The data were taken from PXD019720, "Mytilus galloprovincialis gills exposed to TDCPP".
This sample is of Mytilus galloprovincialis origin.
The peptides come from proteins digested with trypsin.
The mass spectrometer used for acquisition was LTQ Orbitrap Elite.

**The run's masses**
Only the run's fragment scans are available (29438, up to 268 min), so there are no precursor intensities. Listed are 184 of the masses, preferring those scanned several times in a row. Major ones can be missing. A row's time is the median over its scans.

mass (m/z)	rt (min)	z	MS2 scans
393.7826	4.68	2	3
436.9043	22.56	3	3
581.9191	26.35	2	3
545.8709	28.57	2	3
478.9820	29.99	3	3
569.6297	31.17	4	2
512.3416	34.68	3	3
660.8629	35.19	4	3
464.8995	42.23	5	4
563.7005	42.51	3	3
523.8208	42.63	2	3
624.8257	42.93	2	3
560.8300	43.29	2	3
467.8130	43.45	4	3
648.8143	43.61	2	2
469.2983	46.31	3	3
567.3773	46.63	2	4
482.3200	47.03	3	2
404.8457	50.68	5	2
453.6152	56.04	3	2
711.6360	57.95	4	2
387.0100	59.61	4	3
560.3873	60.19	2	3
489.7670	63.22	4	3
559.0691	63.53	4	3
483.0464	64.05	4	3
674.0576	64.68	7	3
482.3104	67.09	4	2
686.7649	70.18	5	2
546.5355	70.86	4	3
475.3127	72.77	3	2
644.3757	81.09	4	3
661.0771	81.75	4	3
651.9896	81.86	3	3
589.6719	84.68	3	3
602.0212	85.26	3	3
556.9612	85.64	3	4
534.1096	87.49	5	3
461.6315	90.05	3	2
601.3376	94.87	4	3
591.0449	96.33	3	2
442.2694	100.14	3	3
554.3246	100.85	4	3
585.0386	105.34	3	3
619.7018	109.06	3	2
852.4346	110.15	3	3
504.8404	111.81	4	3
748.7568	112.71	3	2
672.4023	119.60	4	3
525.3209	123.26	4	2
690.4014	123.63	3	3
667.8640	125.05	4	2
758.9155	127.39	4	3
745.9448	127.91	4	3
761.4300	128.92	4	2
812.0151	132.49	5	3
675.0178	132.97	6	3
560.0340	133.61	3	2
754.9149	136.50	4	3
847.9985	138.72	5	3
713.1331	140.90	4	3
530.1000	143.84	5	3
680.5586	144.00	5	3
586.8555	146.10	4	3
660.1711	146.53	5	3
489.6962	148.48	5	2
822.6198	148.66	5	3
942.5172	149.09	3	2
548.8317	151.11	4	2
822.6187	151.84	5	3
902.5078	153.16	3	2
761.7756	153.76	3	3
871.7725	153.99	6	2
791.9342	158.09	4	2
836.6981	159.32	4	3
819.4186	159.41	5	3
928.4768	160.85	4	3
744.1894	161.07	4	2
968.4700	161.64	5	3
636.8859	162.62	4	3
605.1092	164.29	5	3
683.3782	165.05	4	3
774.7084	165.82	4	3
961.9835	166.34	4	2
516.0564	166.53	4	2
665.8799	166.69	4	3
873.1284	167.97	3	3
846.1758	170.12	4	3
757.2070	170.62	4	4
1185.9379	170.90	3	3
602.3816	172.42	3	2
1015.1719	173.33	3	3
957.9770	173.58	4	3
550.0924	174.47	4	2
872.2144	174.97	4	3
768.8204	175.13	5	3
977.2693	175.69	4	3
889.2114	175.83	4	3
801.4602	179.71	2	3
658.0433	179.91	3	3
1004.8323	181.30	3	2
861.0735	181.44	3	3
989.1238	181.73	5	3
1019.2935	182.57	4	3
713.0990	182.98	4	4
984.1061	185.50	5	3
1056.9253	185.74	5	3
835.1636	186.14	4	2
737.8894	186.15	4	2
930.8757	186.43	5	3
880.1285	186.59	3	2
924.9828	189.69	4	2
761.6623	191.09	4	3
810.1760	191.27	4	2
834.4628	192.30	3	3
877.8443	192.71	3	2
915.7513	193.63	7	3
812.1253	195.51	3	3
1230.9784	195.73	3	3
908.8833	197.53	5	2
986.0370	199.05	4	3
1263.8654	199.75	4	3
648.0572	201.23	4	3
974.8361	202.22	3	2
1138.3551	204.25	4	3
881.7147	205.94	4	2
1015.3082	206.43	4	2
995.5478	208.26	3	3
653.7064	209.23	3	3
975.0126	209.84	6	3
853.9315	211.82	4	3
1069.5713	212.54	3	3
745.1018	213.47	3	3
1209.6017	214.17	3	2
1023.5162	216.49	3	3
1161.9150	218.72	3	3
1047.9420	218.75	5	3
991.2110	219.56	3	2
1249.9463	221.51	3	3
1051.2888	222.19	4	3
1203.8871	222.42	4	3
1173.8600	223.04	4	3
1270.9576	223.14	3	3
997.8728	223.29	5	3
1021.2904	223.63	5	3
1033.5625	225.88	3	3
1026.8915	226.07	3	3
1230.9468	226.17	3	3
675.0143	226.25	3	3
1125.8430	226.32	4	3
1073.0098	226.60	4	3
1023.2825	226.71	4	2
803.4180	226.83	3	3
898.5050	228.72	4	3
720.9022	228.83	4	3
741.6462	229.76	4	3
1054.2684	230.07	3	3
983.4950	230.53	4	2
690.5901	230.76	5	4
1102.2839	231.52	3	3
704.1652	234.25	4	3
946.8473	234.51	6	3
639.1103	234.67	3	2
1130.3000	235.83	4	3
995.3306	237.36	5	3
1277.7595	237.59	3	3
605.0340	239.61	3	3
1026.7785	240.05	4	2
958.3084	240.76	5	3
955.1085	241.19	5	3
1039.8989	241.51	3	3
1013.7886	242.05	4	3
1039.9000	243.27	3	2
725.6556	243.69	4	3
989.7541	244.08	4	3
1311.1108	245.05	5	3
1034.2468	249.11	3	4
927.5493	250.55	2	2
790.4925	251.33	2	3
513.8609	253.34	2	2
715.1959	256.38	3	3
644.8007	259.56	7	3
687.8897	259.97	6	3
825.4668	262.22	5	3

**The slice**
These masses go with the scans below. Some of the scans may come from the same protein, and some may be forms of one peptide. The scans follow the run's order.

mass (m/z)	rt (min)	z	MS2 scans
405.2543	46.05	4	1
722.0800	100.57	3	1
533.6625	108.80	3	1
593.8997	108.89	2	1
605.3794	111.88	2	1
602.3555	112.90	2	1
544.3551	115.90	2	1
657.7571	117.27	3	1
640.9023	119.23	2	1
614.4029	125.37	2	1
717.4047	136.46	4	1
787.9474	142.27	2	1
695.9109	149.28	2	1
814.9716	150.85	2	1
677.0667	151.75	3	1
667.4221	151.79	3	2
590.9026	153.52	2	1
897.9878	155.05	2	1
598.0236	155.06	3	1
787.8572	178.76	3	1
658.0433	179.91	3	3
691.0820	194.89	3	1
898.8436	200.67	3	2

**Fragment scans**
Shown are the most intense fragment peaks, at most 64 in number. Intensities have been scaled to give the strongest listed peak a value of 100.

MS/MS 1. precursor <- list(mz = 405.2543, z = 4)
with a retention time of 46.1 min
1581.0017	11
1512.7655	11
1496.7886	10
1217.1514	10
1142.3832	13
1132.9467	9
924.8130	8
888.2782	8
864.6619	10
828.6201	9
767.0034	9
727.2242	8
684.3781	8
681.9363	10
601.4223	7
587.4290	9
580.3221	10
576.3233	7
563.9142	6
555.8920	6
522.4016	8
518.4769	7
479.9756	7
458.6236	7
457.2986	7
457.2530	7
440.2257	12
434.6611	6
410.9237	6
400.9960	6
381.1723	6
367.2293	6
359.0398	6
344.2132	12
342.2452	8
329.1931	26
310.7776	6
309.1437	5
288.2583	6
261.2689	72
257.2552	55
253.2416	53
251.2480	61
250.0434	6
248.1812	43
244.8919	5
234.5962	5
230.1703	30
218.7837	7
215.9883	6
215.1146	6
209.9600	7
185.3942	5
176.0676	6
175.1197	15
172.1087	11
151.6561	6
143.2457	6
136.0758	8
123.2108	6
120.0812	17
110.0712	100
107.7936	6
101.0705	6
Fragment assignments: 175.1197 y1 | 329.1931 y3 | 457.2530 y4 | 684.3781 y6 | 587.4290 b1 | 215.1146 y2-17 | 440.2257 y4-17 | 400.9960 precursor-17^4 | 101.0705 Imm-Q | 110.0712 Imm-H | 230.1703 tag ion
Peptide: [+229.1629]-K[+229.1629]PLHNIQPGR (confidence 85%); or none of these (confidence 15%)
Source protein: Uncharacterized protein (MGAL_10B024264, A0A8B6H1S0)

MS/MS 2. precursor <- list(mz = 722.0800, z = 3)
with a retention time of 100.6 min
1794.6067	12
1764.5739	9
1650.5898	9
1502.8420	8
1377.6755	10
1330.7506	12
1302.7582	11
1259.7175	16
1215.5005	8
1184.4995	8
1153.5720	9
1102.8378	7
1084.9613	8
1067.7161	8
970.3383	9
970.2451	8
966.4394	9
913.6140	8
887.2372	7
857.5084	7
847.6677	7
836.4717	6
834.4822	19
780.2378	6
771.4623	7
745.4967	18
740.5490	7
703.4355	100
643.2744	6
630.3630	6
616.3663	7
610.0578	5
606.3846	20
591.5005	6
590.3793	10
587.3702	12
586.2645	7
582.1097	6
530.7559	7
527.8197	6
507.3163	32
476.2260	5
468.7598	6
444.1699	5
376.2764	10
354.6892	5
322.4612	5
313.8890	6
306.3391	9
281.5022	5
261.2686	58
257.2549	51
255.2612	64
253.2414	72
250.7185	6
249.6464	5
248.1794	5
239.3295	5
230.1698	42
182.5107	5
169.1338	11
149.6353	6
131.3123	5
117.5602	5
Fragment assignments: 376.2764 y1 | 507.3163 y2 | 606.3846 y3 | 703.4355 y4 | 834.4822 y5 | 745.4967 b3 | 1259.7175 b8 | 630.3630 b8^2 | 1330.7506 b9 | 1302.7582 a9 | 586.2645 int PVASC[+57.0215]A | 230.1698 tag ion
Peptide: [+229.1629]-SAK[+229.1629]PVASC[+57.0215]AMPVMK[+229.1629] (confidence 99%)
Source protein: NADH-ubiquinone oxidoreductase 75 kDa subunit, mitochondrial (MGAL_10B061494, A0A8B6H6W6)

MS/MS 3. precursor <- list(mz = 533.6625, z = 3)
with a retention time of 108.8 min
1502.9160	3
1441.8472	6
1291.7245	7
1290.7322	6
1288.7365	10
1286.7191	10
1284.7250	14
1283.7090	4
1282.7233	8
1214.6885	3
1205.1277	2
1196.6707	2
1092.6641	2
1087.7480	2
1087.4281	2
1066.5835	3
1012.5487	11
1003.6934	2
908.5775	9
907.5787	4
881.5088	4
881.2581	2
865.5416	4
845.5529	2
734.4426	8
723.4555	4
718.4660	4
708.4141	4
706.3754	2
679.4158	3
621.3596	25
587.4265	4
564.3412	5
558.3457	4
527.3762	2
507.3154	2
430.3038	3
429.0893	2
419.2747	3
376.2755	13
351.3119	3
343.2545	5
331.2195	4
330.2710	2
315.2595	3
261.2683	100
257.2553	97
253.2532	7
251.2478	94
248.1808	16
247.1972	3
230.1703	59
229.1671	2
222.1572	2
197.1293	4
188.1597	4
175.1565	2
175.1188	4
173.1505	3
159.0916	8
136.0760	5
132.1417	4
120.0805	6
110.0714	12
Fragment assignments: 376.2755 y1 | 507.3154 y2 | 564.3412 y3 | 621.3596 y4 | 734.4426 y5 | 881.5088 y6 | 1012.5487 y7 | 587.4265 b1 | 718.4660 b2 | 865.5416 b3 | 1092.6641 b6 | 120.0805 Imm-F | 230.1703 tag ion
Peptide: [+229.1629]-K[+229.1629]MFIGGMK[+229.1629] (confidence 90%)
Source protein: Heterogeneous nuclear ribonucleoprotein A1/A3 (MGAL_10B015944, A0A8B6D225)

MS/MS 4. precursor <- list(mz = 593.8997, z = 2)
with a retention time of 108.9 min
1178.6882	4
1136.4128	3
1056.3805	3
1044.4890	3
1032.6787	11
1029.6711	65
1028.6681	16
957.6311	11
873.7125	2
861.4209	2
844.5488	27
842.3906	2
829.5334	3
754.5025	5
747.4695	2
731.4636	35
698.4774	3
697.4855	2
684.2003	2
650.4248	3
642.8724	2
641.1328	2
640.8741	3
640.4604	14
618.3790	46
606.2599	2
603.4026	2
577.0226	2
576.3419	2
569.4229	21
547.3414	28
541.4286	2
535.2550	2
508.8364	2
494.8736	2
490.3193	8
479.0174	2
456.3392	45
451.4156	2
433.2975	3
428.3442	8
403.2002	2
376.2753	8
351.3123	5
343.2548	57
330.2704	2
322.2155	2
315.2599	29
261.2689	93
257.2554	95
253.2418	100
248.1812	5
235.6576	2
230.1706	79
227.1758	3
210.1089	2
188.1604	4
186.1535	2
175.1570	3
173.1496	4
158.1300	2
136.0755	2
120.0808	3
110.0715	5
Fragment assignments: 376.2753 y1 | 433.2975 y2 | 490.3193 y3 | 547.3414 y4 | 618.3790 y5 | 731.4636 y6 | 844.5488 y7 | 343.2548 b1 | 456.3392 b2 | 569.4229 b3 | 640.4604 b4 | 697.4855 b5 | 754.5025 b6 | 315.2599 a1 | 428.3442 a2 | 541.4286 a3 | 230.1706 tag ion
Peptide: [+229.1629]-LIIAGGGK[+229.1629] (confidence 99%)
Source protein: CUB domain-containing protein (MGAL_10B088625, A0A8B6EH01)

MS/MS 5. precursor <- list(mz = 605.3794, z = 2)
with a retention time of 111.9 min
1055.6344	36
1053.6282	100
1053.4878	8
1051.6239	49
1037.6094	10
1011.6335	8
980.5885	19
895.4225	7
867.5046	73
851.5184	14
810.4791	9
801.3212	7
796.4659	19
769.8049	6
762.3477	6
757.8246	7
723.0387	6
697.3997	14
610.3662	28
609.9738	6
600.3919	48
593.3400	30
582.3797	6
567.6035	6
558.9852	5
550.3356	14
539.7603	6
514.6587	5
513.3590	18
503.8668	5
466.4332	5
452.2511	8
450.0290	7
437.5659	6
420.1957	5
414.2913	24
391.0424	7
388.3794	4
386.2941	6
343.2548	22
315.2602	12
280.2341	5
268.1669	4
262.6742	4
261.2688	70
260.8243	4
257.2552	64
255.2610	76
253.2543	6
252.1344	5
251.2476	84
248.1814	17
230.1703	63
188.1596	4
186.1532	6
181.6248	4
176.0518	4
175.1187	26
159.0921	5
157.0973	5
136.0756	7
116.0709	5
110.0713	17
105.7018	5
Fragment assignments: 175.1187 y1 | 610.3662 y6 | 697.3997 y7 | 796.4659 y8 | 867.5046 y9 | 343.2548 b1 | 414.2913 b2 | 513.3590 b3 | 600.3919 b4 | 851.5184 b7 | 593.3400 y6-17 | 582.3797 b4-18 | 315.2602 a1 | 386.2941 a2 | 252.1344 int PPG | 268.1669 int PGL | 230.1703 tag ion
Peptide: [+229.1629]-LAVSPPGLAR (confidence 99%)
Source protein: NADH-ubiquinone oxidoreductase 75 kDa subunit, mitochondrial (MGAL_10B061494, A0A8B6H6W6)

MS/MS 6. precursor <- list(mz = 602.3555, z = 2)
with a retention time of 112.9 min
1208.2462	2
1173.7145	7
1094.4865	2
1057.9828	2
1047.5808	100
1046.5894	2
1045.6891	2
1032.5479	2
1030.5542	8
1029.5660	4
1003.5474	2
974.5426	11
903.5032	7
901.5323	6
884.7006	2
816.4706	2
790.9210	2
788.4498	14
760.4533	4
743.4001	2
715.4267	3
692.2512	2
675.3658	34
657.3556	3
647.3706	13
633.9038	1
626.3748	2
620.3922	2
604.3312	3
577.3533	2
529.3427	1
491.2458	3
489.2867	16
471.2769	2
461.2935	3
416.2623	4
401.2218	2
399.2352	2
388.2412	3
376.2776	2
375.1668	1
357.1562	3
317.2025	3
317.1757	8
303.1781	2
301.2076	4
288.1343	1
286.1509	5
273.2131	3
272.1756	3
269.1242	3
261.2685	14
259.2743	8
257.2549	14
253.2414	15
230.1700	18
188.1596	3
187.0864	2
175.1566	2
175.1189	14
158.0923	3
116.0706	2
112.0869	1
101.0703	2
Fragment assignments: 175.1189 y1 | 303.1781 y3 | 416.2623 y4 | 903.5032 y8 | 301.2076 b1 | 577.3533 b3 | 788.4498 b5 | 901.5323 b6 | 158.0923 y1-17 | 286.1509 y3-17 | 399.2352 y4-17 | 273.2131 a1 | 760.4533 a5 | 112.0869 Imm-R-17 | 230.1700 tag ion
Peptide: [+229.1629]-AYIPNLGAR (confidence 70%); or none of these (confidence 30%)
Source protein: Protein broad-minded (MGAL_10B059872, A0A8B6BF87), if the peptide is right

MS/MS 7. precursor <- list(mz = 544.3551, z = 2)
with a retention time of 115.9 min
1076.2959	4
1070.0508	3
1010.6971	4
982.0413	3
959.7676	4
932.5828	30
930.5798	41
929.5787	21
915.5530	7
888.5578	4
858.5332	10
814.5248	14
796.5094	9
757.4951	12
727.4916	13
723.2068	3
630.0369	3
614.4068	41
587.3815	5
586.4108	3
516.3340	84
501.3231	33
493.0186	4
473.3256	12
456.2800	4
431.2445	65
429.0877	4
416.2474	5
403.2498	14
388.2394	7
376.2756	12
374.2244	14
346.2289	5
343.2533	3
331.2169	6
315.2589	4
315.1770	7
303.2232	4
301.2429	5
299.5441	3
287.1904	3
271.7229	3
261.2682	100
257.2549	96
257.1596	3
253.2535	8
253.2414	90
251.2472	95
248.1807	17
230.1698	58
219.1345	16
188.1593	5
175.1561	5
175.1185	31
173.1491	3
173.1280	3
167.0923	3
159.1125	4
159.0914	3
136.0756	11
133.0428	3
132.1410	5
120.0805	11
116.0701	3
Fragment assignments: 175.1185 y1 | 587.3815 y5 | 757.4951 y7 | 331.2169 b1 | 388.2394 b2 | 501.3231 b3 | 614.4068 b4 | 727.4916 b5 | 814.5248 b6 | 257.1596 y2-17 | 796.5094 b6-18 | 303.2232 a1 | 473.3256 a3 | 586.4108 a4 | 230.1698 tag ion
Peptide: [+229.1629]-TGLILSVR (confidence 99%)
Source protein: Protocadherin Fat 4 (MGAL_10B040811, A0A8B6CNR6)

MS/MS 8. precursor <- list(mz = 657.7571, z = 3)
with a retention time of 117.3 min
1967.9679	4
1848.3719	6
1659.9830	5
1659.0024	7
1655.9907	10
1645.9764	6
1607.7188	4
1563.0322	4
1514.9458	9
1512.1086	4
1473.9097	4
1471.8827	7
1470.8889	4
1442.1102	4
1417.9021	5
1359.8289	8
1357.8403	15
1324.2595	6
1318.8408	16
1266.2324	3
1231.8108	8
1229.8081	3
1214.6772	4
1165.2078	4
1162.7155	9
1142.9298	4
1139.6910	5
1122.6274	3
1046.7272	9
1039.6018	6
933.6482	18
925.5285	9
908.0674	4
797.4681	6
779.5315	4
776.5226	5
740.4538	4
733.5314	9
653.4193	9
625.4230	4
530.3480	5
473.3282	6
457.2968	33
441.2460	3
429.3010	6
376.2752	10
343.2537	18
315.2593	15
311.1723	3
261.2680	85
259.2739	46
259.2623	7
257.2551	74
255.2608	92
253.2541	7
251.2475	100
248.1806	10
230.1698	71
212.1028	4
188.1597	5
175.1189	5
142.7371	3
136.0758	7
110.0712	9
Fragment assignments: 376.2752 y1 | 733.5314 y2 | 933.6482 y4 | 1046.7272 y5 | 1231.8108 y7 | 1318.8408 y8 | 1417.9021 y9 | 343.2537 b1 | 457.2968 b2 | 653.4193 b4 | 740.4538 b5 | 797.4681 b6 | 925.5285 b7 | 315.2593 a1 | 429.3010 a2 | 625.4230 a4 | 311.1723 int NPV | 230.1698 tag ion
Peptide: [+229.1629]-LNPVSGQISLK[+229.1629]K[+229.1629] (confidence 99%)
Source protein: Protocadherin Fat 4 (MGAL_10B040811, A0A8B6CNR6)

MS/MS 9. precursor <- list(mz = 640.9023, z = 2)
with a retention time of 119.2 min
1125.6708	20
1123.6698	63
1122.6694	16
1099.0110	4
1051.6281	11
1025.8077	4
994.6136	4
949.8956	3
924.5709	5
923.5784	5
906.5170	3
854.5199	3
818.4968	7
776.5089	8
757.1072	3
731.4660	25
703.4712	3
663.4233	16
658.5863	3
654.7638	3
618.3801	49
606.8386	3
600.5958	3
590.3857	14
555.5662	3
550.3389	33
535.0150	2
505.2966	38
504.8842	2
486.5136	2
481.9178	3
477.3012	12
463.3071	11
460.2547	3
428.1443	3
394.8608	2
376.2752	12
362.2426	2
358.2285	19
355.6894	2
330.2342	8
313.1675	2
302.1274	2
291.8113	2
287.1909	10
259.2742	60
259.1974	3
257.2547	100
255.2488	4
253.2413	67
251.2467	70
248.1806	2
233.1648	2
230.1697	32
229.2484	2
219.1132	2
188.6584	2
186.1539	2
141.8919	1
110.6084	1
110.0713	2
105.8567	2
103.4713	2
Fragment assignments: 376.2752 y1 | 463.3071 y2 | 550.3389 y3 | 663.4233 y4 | 776.5089 y5 | 923.5784 y6 | 994.6136 y7 | 287.1909 b1 | 358.2285 b2 | 505.2966 b3 | 618.3801 b4 | 731.4660 b5 | 818.4968 b6 | 259.1974 a1 | 330.2342 a2 | 477.3012 a3 | 590.3857 a4 | 703.4712 a5 | 230.1697 tag ion
Peptide: [+229.1629]-GAFLISSK[+229.1629] (confidence 99%)
Source protein: CUB domain-containing protein (MGAL_10B088625, A0A8B6EH01)

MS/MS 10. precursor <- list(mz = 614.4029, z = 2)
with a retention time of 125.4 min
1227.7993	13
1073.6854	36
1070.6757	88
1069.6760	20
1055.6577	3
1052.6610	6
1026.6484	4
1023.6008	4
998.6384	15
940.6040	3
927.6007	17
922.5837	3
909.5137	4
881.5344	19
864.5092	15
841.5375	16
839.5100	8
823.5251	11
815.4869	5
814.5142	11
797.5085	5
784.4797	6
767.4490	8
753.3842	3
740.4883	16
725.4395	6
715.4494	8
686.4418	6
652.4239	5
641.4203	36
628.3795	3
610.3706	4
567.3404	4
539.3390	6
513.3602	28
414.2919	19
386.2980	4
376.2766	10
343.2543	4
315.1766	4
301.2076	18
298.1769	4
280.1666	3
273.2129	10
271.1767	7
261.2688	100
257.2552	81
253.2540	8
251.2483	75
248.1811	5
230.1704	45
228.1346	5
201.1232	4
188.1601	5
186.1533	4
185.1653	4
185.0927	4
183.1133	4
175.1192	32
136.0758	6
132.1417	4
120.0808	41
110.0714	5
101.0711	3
Fragment assignments: 175.1192 y1 | 715.4494 y6 | 814.5142 y7 | 927.6007 y8 | 301.2076 b1 | 414.2919 b2 | 513.3602 b3 | 641.4203 b4 | 740.4883 b5 | 841.5375 b6 | 940.6040 b7 | 271.1767 y2-17 | 823.5251 b6-18 | 273.2129 a1 | 386.2980 a2 | 1227.7993 precursor | 101.0711 Imm-Q | 230.1704 tag ion
Peptide: [+229.1629]-ALVQVTVLR (confidence 99%)
Source protein: Protocadherin Fat 4 (MGAL_10B040811, A0A8B6CNR6)

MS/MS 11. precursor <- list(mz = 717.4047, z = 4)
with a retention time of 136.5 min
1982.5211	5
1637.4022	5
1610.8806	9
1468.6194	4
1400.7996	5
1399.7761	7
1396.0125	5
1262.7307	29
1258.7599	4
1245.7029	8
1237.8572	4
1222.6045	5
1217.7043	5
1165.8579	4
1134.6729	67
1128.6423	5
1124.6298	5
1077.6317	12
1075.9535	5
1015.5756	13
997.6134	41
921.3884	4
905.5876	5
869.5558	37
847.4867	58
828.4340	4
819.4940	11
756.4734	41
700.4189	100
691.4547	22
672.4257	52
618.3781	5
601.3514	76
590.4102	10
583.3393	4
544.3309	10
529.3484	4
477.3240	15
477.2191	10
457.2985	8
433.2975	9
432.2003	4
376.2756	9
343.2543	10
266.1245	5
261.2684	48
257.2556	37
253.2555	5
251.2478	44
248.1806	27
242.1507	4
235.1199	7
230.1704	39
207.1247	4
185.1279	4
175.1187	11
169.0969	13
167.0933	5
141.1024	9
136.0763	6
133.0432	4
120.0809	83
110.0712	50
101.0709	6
Fragment assignments: 175.1187 y1 | 529.3484 y5 | 756.4734 y8 | 869.5558 y9 | 997.6134 y10 | 1134.6729 y11 | 1262.7307 y12 | 1610.8806 y16 | 343.2543 b1 | 457.2985 b2 | 544.3309 b3 | 601.3514 b4 | 700.4189 b5 | 847.4867 b6 | 1015.5756 b8 | 1245.7029 y12-17 | 583.3393 b4-18 | 672.4257 a5 | 819.4940 a6 | 141.1024 int PA-28 | 169.0969 int PA | 185.1279 int AL | 207.1247 int PH-28 | 235.1199 int PH | 242.1507 int LQ | 266.1245 int HQ | 101.0709 Imm-Q | 110.0712 Imm-H | 120.0809 Imm-F | 230.1704 tag ion
Peptide: [+229.1629]-INSGVFPALQGGPHQHQIGAVAVALR (confidence 99%)
Source protein: Serine hydroxymethyltransferase (MGAL_10B048734, A0A8B6GKD8)

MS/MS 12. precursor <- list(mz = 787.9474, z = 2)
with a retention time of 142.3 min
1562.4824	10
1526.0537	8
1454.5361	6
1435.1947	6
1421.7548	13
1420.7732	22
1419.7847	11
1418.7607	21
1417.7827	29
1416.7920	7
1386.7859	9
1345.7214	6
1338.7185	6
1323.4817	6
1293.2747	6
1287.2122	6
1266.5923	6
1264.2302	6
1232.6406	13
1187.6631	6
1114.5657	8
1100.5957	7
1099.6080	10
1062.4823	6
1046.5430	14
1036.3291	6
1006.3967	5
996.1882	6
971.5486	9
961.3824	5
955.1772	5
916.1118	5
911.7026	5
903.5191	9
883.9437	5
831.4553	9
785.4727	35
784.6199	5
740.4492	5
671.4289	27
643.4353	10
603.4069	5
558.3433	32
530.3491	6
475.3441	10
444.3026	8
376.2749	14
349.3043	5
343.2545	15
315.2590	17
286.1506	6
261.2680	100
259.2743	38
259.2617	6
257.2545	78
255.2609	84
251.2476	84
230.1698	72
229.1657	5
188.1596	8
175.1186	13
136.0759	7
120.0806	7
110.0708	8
Fragment assignments: 175.1186 y1 | 1232.6406 y10 | 343.2545 b1 | 444.3026 b2 | 558.3433 b3 | 671.4289 b4 | 831.4553 b5 | 1046.5430 b7 | 286.1506 y2-17 | 1114.5657 y9-17 | 315.2590 a1 | 530.3491 a3 | 643.4353 a4 | 230.1698 tag ion
Peptide: [+229.1629]-LTNLC[+57.0215]QSLLQR (confidence 99%)
Source protein: Pericentriolar material 1 protein (MGAL_10B075933, A0A8B6DK06)

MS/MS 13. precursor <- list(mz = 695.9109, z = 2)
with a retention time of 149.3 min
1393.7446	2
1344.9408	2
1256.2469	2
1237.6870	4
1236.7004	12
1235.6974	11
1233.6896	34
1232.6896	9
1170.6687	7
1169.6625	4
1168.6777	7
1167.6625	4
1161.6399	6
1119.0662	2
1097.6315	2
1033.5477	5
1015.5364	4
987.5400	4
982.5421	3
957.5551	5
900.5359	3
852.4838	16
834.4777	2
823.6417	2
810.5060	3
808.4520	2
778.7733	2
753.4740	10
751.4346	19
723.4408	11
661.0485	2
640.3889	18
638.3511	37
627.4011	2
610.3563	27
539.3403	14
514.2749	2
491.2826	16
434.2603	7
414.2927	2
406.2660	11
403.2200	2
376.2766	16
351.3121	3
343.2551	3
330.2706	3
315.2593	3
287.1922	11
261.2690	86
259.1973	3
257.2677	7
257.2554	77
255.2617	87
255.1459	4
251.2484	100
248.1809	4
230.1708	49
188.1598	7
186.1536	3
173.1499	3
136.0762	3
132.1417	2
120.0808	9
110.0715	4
Fragment assignments: 376.2766 y1 | 539.3403 y2 | 640.3889 y3 | 753.4740 y4 | 900.5359 y5 | 957.5551 y6 | 287.1922 b1 | 434.2603 b2 | 491.2826 b3 | 638.3511 b4 | 751.4346 b5 | 852.4838 b6 | 834.4777 b6-18 | 259.1973 a1 | 406.2660 a2 | 610.3563 a4 | 723.4408 a5 | 120.0808 Imm-F | 136.0762 Imm-Y | 230.1708 tag ion
Peptide: [+229.1629]-GFGFITYK[+229.1629] (confidence 99%)
Source protein: Heterogeneous nuclear ribonucleoprotein A1/A3 (MGAL_10B015944, A0A8B6D225)

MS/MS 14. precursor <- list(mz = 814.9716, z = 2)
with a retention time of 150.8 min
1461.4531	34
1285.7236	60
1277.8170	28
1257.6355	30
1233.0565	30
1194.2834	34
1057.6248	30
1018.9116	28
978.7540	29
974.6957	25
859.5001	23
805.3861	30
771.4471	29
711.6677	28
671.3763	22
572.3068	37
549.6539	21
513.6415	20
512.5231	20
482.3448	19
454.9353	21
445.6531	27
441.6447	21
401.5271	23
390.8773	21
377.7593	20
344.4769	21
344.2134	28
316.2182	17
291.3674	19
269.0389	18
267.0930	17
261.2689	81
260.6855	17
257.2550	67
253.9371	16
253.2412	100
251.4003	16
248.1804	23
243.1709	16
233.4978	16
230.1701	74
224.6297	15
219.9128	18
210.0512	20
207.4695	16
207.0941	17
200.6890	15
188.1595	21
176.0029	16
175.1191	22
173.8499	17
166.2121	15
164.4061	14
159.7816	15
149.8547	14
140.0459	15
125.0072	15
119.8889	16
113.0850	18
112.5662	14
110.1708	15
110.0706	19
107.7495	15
Fragment assignments: 175.1191 y1 | 859.5001 y8 | 1285.7236 y12 | 344.2134 b1 | 572.3068 b3 | 671.3763 b4 | 316.2182 a1 | 230.1701 tag ion
Peptide: [+229.1629]-NPMVVVGSSILQR (confidence 90%)
Source protein: NADH-ubiquinone oxidoreductase 75 kDa subunit, mitochondrial (MGAL_10B061494, A0A8B6H6W6)

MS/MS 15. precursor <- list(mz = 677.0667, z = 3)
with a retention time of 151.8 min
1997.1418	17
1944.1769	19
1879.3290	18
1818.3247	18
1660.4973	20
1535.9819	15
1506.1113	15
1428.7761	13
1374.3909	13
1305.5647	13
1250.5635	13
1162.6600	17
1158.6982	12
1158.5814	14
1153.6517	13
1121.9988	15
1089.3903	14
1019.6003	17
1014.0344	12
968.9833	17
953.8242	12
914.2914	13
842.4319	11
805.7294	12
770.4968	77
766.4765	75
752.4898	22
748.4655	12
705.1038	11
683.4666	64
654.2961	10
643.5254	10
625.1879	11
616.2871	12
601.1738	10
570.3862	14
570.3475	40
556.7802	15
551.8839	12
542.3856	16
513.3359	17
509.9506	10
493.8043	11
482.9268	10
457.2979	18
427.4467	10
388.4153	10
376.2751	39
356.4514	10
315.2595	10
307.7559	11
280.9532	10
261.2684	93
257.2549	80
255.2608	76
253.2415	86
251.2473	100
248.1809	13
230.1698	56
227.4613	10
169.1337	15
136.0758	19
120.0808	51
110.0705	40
Fragment assignments: 376.2751 y1 | 513.3359 y2 | 570.3475 y3 | 766.4765 y5 | 457.2979 b2 | 570.3862 b3 | 683.4666 b4 | 770.4968 b5 | 1162.6600 b9 | 752.4898 b5-18 | 315.2595 a1 | 542.3856 a3 | 110.0705 Imm-H | 120.0808 Imm-F | 230.1698 tag ion
Peptide: [+229.1629]-INLLSFTGSTPVGHK[+229.1629] (confidence 99%)
Source protein: a variant or close relative of aldehyde dehydrogenase (NAD(+)) (MGAL_10B008825, A0A8B6G8I1)

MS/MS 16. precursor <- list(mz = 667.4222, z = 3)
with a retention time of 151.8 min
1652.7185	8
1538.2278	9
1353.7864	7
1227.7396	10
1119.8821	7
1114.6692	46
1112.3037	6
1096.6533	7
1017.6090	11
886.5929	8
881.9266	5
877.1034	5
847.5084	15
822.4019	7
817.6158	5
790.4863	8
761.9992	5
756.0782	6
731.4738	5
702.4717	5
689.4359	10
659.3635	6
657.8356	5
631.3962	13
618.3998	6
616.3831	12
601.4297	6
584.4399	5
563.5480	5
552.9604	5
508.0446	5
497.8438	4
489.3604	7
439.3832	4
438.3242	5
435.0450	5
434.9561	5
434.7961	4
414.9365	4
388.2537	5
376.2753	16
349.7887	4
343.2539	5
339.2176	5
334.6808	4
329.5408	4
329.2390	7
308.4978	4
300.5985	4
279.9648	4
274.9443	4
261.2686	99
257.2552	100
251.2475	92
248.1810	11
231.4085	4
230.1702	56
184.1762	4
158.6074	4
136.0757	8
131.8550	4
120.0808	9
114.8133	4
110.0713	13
Fragment assignments: 376.2753 y1 | 489.3604 y2 | 618.3998 y3 | 689.4359 y4 | 790.4863 y5 | 847.5084 y6 | 1017.6090 y8 | 1114.6692 y9 | 1227.7396 y10 | 886.5929 b3 | 1096.6533 y9-18 | 434.7961 b3-18^2 | 388.2537 a1 | 230.1702 tag ion
Peptide: [+229.1629]-WK[+229.1629]IPGIGTAELK[+229.1629] (confidence 99%)
Source protein: CS domain-containing protein (MGAL_10B087262, A0A8B6DHH4)

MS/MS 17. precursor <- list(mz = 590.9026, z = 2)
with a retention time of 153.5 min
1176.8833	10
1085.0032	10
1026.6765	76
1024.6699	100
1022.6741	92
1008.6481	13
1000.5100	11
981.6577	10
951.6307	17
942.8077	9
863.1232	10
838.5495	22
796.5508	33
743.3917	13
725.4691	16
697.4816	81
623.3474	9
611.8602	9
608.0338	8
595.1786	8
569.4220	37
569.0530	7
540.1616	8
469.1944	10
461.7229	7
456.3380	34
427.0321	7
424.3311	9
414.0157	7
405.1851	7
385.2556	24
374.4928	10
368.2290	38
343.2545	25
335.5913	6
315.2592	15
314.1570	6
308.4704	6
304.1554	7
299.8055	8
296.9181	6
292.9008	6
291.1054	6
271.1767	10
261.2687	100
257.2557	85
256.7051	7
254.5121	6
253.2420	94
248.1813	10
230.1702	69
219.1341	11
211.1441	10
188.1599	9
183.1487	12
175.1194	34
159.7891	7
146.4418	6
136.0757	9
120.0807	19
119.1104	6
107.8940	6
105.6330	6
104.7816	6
Fragment assignments: 175.1194 y1 | 385.2556 y3 | 725.4691 y6 | 838.5495 y7 | 343.2545 b1 | 456.3380 b2 | 569.4220 b3 | 697.4816 b4 | 796.5508 b5 | 271.1767 y2-17 | 368.2290 y3-17 | 315.2592 a1 | 230.1702 tag ion
Peptide: [+229.1629]-LILQVPLR (confidence 99%)
Source protein: Ubiquitin carboxyl-terminal hydrolase 9/24 (MGAL_10B029378, A0A8B6BZS0)

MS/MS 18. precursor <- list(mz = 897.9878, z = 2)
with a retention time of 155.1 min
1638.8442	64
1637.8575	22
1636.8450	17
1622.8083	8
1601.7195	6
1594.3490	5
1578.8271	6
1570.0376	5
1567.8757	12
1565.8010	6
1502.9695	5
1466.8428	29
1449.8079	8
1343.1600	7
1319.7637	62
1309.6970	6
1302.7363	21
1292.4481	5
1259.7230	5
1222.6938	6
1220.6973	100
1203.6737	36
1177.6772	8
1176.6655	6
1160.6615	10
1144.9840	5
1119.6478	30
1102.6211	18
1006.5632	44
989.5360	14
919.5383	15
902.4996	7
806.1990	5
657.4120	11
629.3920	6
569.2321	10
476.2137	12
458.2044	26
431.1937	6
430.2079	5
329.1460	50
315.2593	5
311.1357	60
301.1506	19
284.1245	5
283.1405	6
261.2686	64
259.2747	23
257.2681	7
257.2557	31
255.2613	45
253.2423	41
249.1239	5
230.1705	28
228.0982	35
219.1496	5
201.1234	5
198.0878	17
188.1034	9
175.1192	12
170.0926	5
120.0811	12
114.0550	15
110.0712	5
Fragment assignments: 175.1192 y1 | 919.5383 y5 | 1006.5632 y6 | 1119.6478 y7 | 1220.6973 y8 | 1319.7637 y9 | 1466.8428 y10 | 1567.8757 y11 | 114.0550 b1 | 228.0982 b2 | 329.1460 b3 | 476.2137 b4 | 629.3920 y3-17 | 902.4996 y5-17 | 989.5360 y6-17 | 1102.6211 y7-17 | 1203.6737 y8-17 | 1302.7363 y9-17 | 1449.8079 y10-17 | 311.1357 b3-18 | 458.2044 b4-18 | 301.1506 a3 | 201.1234 int VT | 249.1239 int TF | 120.0811 Imm-F | 230.1705 tag ion
Peptide: [+42.0106]-ANTFVTLSSWNK[+229.1629]R (confidence 99%)
Source protein: Galectin (MGAL_10B059578, A0A8B6BXH8)

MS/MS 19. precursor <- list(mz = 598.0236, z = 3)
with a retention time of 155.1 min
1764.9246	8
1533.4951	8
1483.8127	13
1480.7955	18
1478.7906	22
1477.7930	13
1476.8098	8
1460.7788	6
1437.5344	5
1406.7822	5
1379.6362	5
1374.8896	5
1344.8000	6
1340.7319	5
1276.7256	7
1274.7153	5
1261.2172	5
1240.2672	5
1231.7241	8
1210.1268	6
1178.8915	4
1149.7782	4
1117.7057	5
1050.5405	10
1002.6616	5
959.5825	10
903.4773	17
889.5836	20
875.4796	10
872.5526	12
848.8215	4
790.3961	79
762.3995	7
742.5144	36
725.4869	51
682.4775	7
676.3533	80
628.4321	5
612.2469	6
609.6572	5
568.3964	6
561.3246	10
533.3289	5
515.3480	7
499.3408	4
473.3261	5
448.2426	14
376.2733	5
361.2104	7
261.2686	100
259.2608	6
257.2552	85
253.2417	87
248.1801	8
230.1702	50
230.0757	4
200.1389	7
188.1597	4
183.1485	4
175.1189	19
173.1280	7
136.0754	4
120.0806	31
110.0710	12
Fragment assignments: 175.1189 y1 | 742.5144 y4 | 889.5836 y5 | 1002.6616 y6 | 1231.7241 y8 | 1344.8000 y9 | 361.2104 b1 | 448.2426 b2 | 561.3246 b3 | 676.3533 b4 | 790.3961 b5 | 903.4773 b6 | 1050.5405 b7 | 515.3480 y2-17 | 628.4321 y3-17 | 725.4869 y4-17 | 872.5526 y5-17 | 533.3289 a3 | 762.3995 a5 | 875.4796 a6 | 230.0757 int DN | 120.0806 Imm-F | 230.1702 tag ion
Peptide: [+229.1629]-MSIDNIFPLK[+229.1629]R (confidence 99%)
Source protein: Contactin associated protein-like 2 (MGAL_10B056265, A0A8B6CA87)

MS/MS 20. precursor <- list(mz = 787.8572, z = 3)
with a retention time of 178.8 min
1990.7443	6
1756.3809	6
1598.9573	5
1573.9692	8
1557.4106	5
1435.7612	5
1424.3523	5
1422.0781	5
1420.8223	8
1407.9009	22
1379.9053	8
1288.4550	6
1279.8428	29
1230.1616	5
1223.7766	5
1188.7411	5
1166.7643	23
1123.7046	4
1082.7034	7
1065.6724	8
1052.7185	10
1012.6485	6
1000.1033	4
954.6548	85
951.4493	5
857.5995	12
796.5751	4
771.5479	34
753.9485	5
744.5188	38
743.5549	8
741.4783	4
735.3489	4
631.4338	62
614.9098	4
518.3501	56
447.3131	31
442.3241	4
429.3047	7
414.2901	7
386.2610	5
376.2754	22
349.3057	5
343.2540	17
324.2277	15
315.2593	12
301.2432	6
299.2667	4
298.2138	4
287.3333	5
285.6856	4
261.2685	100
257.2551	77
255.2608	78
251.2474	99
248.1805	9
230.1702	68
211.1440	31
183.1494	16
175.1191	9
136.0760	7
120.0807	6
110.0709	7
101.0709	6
Fragment assignments: 376.2754 y1 | 447.3131 y2 | 518.3501 y3 | 631.4338 y4 | 744.5188 y5 | 857.5995 y6 | 429.3047 y6^2 | 954.6548 y7 | 1082.7034 y8 | 343.2540 b1 | 414.2901 b2 | 771.5479 b3 | 1052.7185 b6 | 1166.7643 b7 | 1279.8428 b8 | 1407.9009 b9 | 1573.9692 y13-17 | 315.2593 a1 | 743.5549 a3 | 1379.9053 a9 | 183.1494 int PL-28 | 211.1440 int PL | 298.2138 int ILA | 324.2277 int PLI | 101.0709 Imm-Q | 230.1702 tag ion
Peptide: [+229.1629]-LAK[+229.1629]PLANLQPLILAAK[+229.1629] (confidence 99%)
Source protein: non-specific serine/threonine protein kinase (MGAL_10B034159, A0A8B6E2E6)

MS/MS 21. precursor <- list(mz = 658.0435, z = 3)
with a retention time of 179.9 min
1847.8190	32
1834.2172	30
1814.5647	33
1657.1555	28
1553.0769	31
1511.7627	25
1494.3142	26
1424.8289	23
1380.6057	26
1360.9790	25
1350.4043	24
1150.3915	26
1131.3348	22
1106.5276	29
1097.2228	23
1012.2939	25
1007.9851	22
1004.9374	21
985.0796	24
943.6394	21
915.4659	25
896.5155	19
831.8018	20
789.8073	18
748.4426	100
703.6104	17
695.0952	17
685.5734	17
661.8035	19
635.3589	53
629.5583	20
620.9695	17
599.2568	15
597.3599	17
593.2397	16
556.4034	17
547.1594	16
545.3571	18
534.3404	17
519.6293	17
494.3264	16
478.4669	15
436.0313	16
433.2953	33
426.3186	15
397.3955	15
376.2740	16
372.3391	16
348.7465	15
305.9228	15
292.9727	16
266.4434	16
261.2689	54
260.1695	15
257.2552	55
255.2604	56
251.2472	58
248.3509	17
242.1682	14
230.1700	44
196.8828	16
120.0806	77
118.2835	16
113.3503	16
Fragment assignments: 376.2740 y1 | 433.2953 y2 | 534.3404 y3 | 635.3589 b3 | 748.4426 b4 | 120.0806 Imm-F | 230.1700 tag ion
Peptide: [+229.1629]-YIELFLNSTQTGK[+229.1629] (confidence 90%)
Source protein: Heterogeneous nuclear ribonucleoprotein F/H (MGAL_10B079349, A0A8B6DV60)

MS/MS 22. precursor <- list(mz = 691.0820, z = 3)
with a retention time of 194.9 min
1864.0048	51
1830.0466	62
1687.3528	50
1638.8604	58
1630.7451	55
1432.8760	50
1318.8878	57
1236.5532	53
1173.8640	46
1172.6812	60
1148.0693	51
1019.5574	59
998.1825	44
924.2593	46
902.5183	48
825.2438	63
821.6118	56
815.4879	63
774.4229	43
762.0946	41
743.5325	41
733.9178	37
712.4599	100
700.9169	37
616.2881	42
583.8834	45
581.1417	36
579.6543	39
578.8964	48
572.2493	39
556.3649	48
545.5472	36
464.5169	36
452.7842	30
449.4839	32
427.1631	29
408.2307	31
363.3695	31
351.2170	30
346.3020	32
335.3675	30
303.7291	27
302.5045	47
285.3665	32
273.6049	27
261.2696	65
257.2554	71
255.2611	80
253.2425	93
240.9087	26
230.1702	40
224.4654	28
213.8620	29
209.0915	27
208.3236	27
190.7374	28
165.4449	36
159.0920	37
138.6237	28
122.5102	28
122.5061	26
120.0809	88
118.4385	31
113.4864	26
Fragment assignments: 815.4879 y6 | 556.3649 b4 | 712.4599 b6 | 120.0809 Imm-F | 230.1702 tag ion
Peptide: [+229.1629]-IVGGVGLGNIFDGGPIK[+229.1629] (confidence 40%); or none of these (confidence 60%)
Source protein: CD2-associated protein (MGAL_10B038429, A0A8B6DVJ3), if the peptide is right

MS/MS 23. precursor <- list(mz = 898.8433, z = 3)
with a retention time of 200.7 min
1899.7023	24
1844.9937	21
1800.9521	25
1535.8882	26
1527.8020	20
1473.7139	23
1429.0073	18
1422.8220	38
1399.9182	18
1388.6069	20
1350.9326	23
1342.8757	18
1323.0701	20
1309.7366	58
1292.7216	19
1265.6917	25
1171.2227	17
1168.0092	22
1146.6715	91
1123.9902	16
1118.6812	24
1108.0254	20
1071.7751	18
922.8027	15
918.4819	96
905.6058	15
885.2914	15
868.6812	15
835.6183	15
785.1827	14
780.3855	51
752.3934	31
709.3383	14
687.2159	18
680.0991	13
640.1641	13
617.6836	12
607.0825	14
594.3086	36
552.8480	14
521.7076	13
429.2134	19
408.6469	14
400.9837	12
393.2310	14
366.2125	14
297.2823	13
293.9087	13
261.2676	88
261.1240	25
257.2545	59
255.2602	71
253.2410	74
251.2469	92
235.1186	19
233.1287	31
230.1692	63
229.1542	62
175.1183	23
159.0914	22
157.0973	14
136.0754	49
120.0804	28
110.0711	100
Fragment assignments: 229.1542 y2 | 366.2125 y3 | 1146.6715 b6 | 1309.7366 b7 | 1422.8220 b8 | 1292.7216 b7-17 | 1118.6812 a6 | 110.0711 Imm-H | 120.0804 Imm-F | 136.0754 Imm-Y | 230.1692 tag ion
Peptide: [+229.1629]-K[+229.1629]ITDTEYLIFSPYVSIHPL (confidence 90%)
Source protein: Galectin (MGAL_10B059578, A0A8B6BXH8)

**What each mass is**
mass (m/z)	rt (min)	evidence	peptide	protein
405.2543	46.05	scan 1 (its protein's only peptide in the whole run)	[+229.1629]-K[+229.1629]PLHNIQPGR	Uncharacterized protein (A0A8B6H1S0) (rests on one peptide)
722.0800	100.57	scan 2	[+229.1629]-SAK[+229.1629]PVASC[+57.0215]AMPVMK[+229.1629]	NADH-ubiquinone oxidoreductase 75 kDa subunit, mitochondrial (A0A8B6H6W6)
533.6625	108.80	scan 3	[+229.1629]-K[+229.1629]MFIGGMK[+229.1629]	Heterogeneous nuclear ribonucleoprotein A1/A3 (A0A8B6D225)
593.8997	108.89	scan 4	[+229.1629]-LIIAGGGK[+229.1629]	CUB domain-containing protein (A0A8B6EH01)
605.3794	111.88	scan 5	[+229.1629]-LAVSPPGLAR	NADH-ubiquinone oxidoreductase 75 kDa subunit, mitochondrial (A0A8B6H6W6)
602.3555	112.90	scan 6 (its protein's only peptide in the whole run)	[+229.1629]-AYIPNLGAR (uncertain)	Protein broad-minded (A0A8B6BF87), if the peptide is right (rests on one peptide)
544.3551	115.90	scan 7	[+229.1629]-TGLILSVR	Protocadherin Fat 4 (A0A8B6CNR6)
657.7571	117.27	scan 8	[+229.1629]-LNPVSGQISLK[+229.1629]K[+229.1629]	Protocadherin Fat 4 (A0A8B6CNR6)
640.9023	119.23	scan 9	[+229.1629]-GAFLISSK[+229.1629]	CUB domain-containing protein (A0A8B6EH01)
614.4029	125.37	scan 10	[+229.1629]-ALVQVTVLR	Protocadherin Fat 4 (A0A8B6CNR6)
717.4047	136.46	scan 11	[+229.1629]-INSGVFPALQGGPHQHQIGAVAVALR	Serine hydroxymethyltransferase (A0A8B6GKD8)
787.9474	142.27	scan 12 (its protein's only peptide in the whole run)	[+229.1629]-LTNLC[+57.0215]QSLLQR	Pericentriolar material 1 protein (A0A8B6DK06) (rests on one peptide)
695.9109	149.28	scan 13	[+229.1629]-GFGFITYK[+229.1629]	Heterogeneous nuclear ribonucleoprotein A1/A3 (A0A8B6D225)
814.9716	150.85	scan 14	[+229.1629]-NPMVVVGSSILQR	NADH-ubiquinone oxidoreductase 75 kDa subunit, mitochondrial (A0A8B6H6W6)
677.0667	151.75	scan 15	[+229.1629]-INLLSFTGSTPVGHK[+229.1629]	a variant or close relative of aldehyde dehydrogenase (NAD(+)) (A0A8B6G8I1)
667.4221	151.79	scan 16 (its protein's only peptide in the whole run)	[+229.1629]-WK[+229.1629]IPGIGTAELK[+229.1629]	CS domain-containing protein (A0A8B6DHH4) (rests on one peptide)
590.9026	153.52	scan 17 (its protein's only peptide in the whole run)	[+229.1629]-LILQVPLR	Ubiquitin carboxyl-terminal hydrolase 9/24 (A0A8B6BZS0) (rests on one peptide)
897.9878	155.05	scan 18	[+42.0106]-ANTFVTLSSWNK[+229.1629]R	Galectin (A0A8B6BXH8)
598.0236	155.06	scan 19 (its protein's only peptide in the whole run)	[+229.1629]-MSIDNIFPLK[+229.1629]R	Contactin associated protein-like 2 (A0A8B6CA87) (rests on one peptide)
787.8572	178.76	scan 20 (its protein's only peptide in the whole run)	[+229.1629]-LAK[+229.1629]PLANLQPLILAAK[+229.1629]	non-specific serine/threonine protein kinase (A0A8B6E2E6) (rests on one peptide)
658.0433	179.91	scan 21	[+229.1629]-YIELFLNSTQTGK[+229.1629]	Heterogeneous nuclear ribonucleoprotein F/H (A0A8B6DV60)
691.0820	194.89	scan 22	[+229.1629]-IVGGVGLGNIFDGGPIK[+229.1629] (only a guess)	CD2-associated protein (A0A8B6DVJ3), if the peptide is right
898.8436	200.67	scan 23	[+229.1629]-K[+229.1629]ITDTEYLIFSPYVSIHPL	Galectin (A0A8B6BXH8)

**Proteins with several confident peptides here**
- Scans 2, 5 and 14: 3 peptides of NADH-ubiquinone oxidoreductase 75 kDa subunit, mitochondrial (MGAL_10B061494, A0A8B6H6W6). These scans cover residues 175-188, 565-577 and 702-711 of its 816 residues.
- Scans 3 and 13: 2 peptides of Heterogeneous nuclear ribonucleoprotein A1/A3 (MGAL_10B015944, A0A8B6D225). These scans cover residues 80-87 and 130-137 of its 355 residues.
- Scans 4 and 9: 2 peptides of CUB domain-containing protein (MGAL_10B088625, A0A8B6EH01). These scans cover residues 97-104 and 516-523 of its 636 residues.
- Scans 7, 8 and 10: 3 peptides of Protocadherin Fat 4 (MGAL_10B040811, A0A8B6CNR6). These scans cover residues 166-174, 935-942 and 2217-2228 of its 3440 residues.
- Scans 18 and 23: 2 peptides of Galectin (MGAL_10B059578, A0A8B6BXH8). These scans cover residues 2-14 and 127-145 of its 145 residues.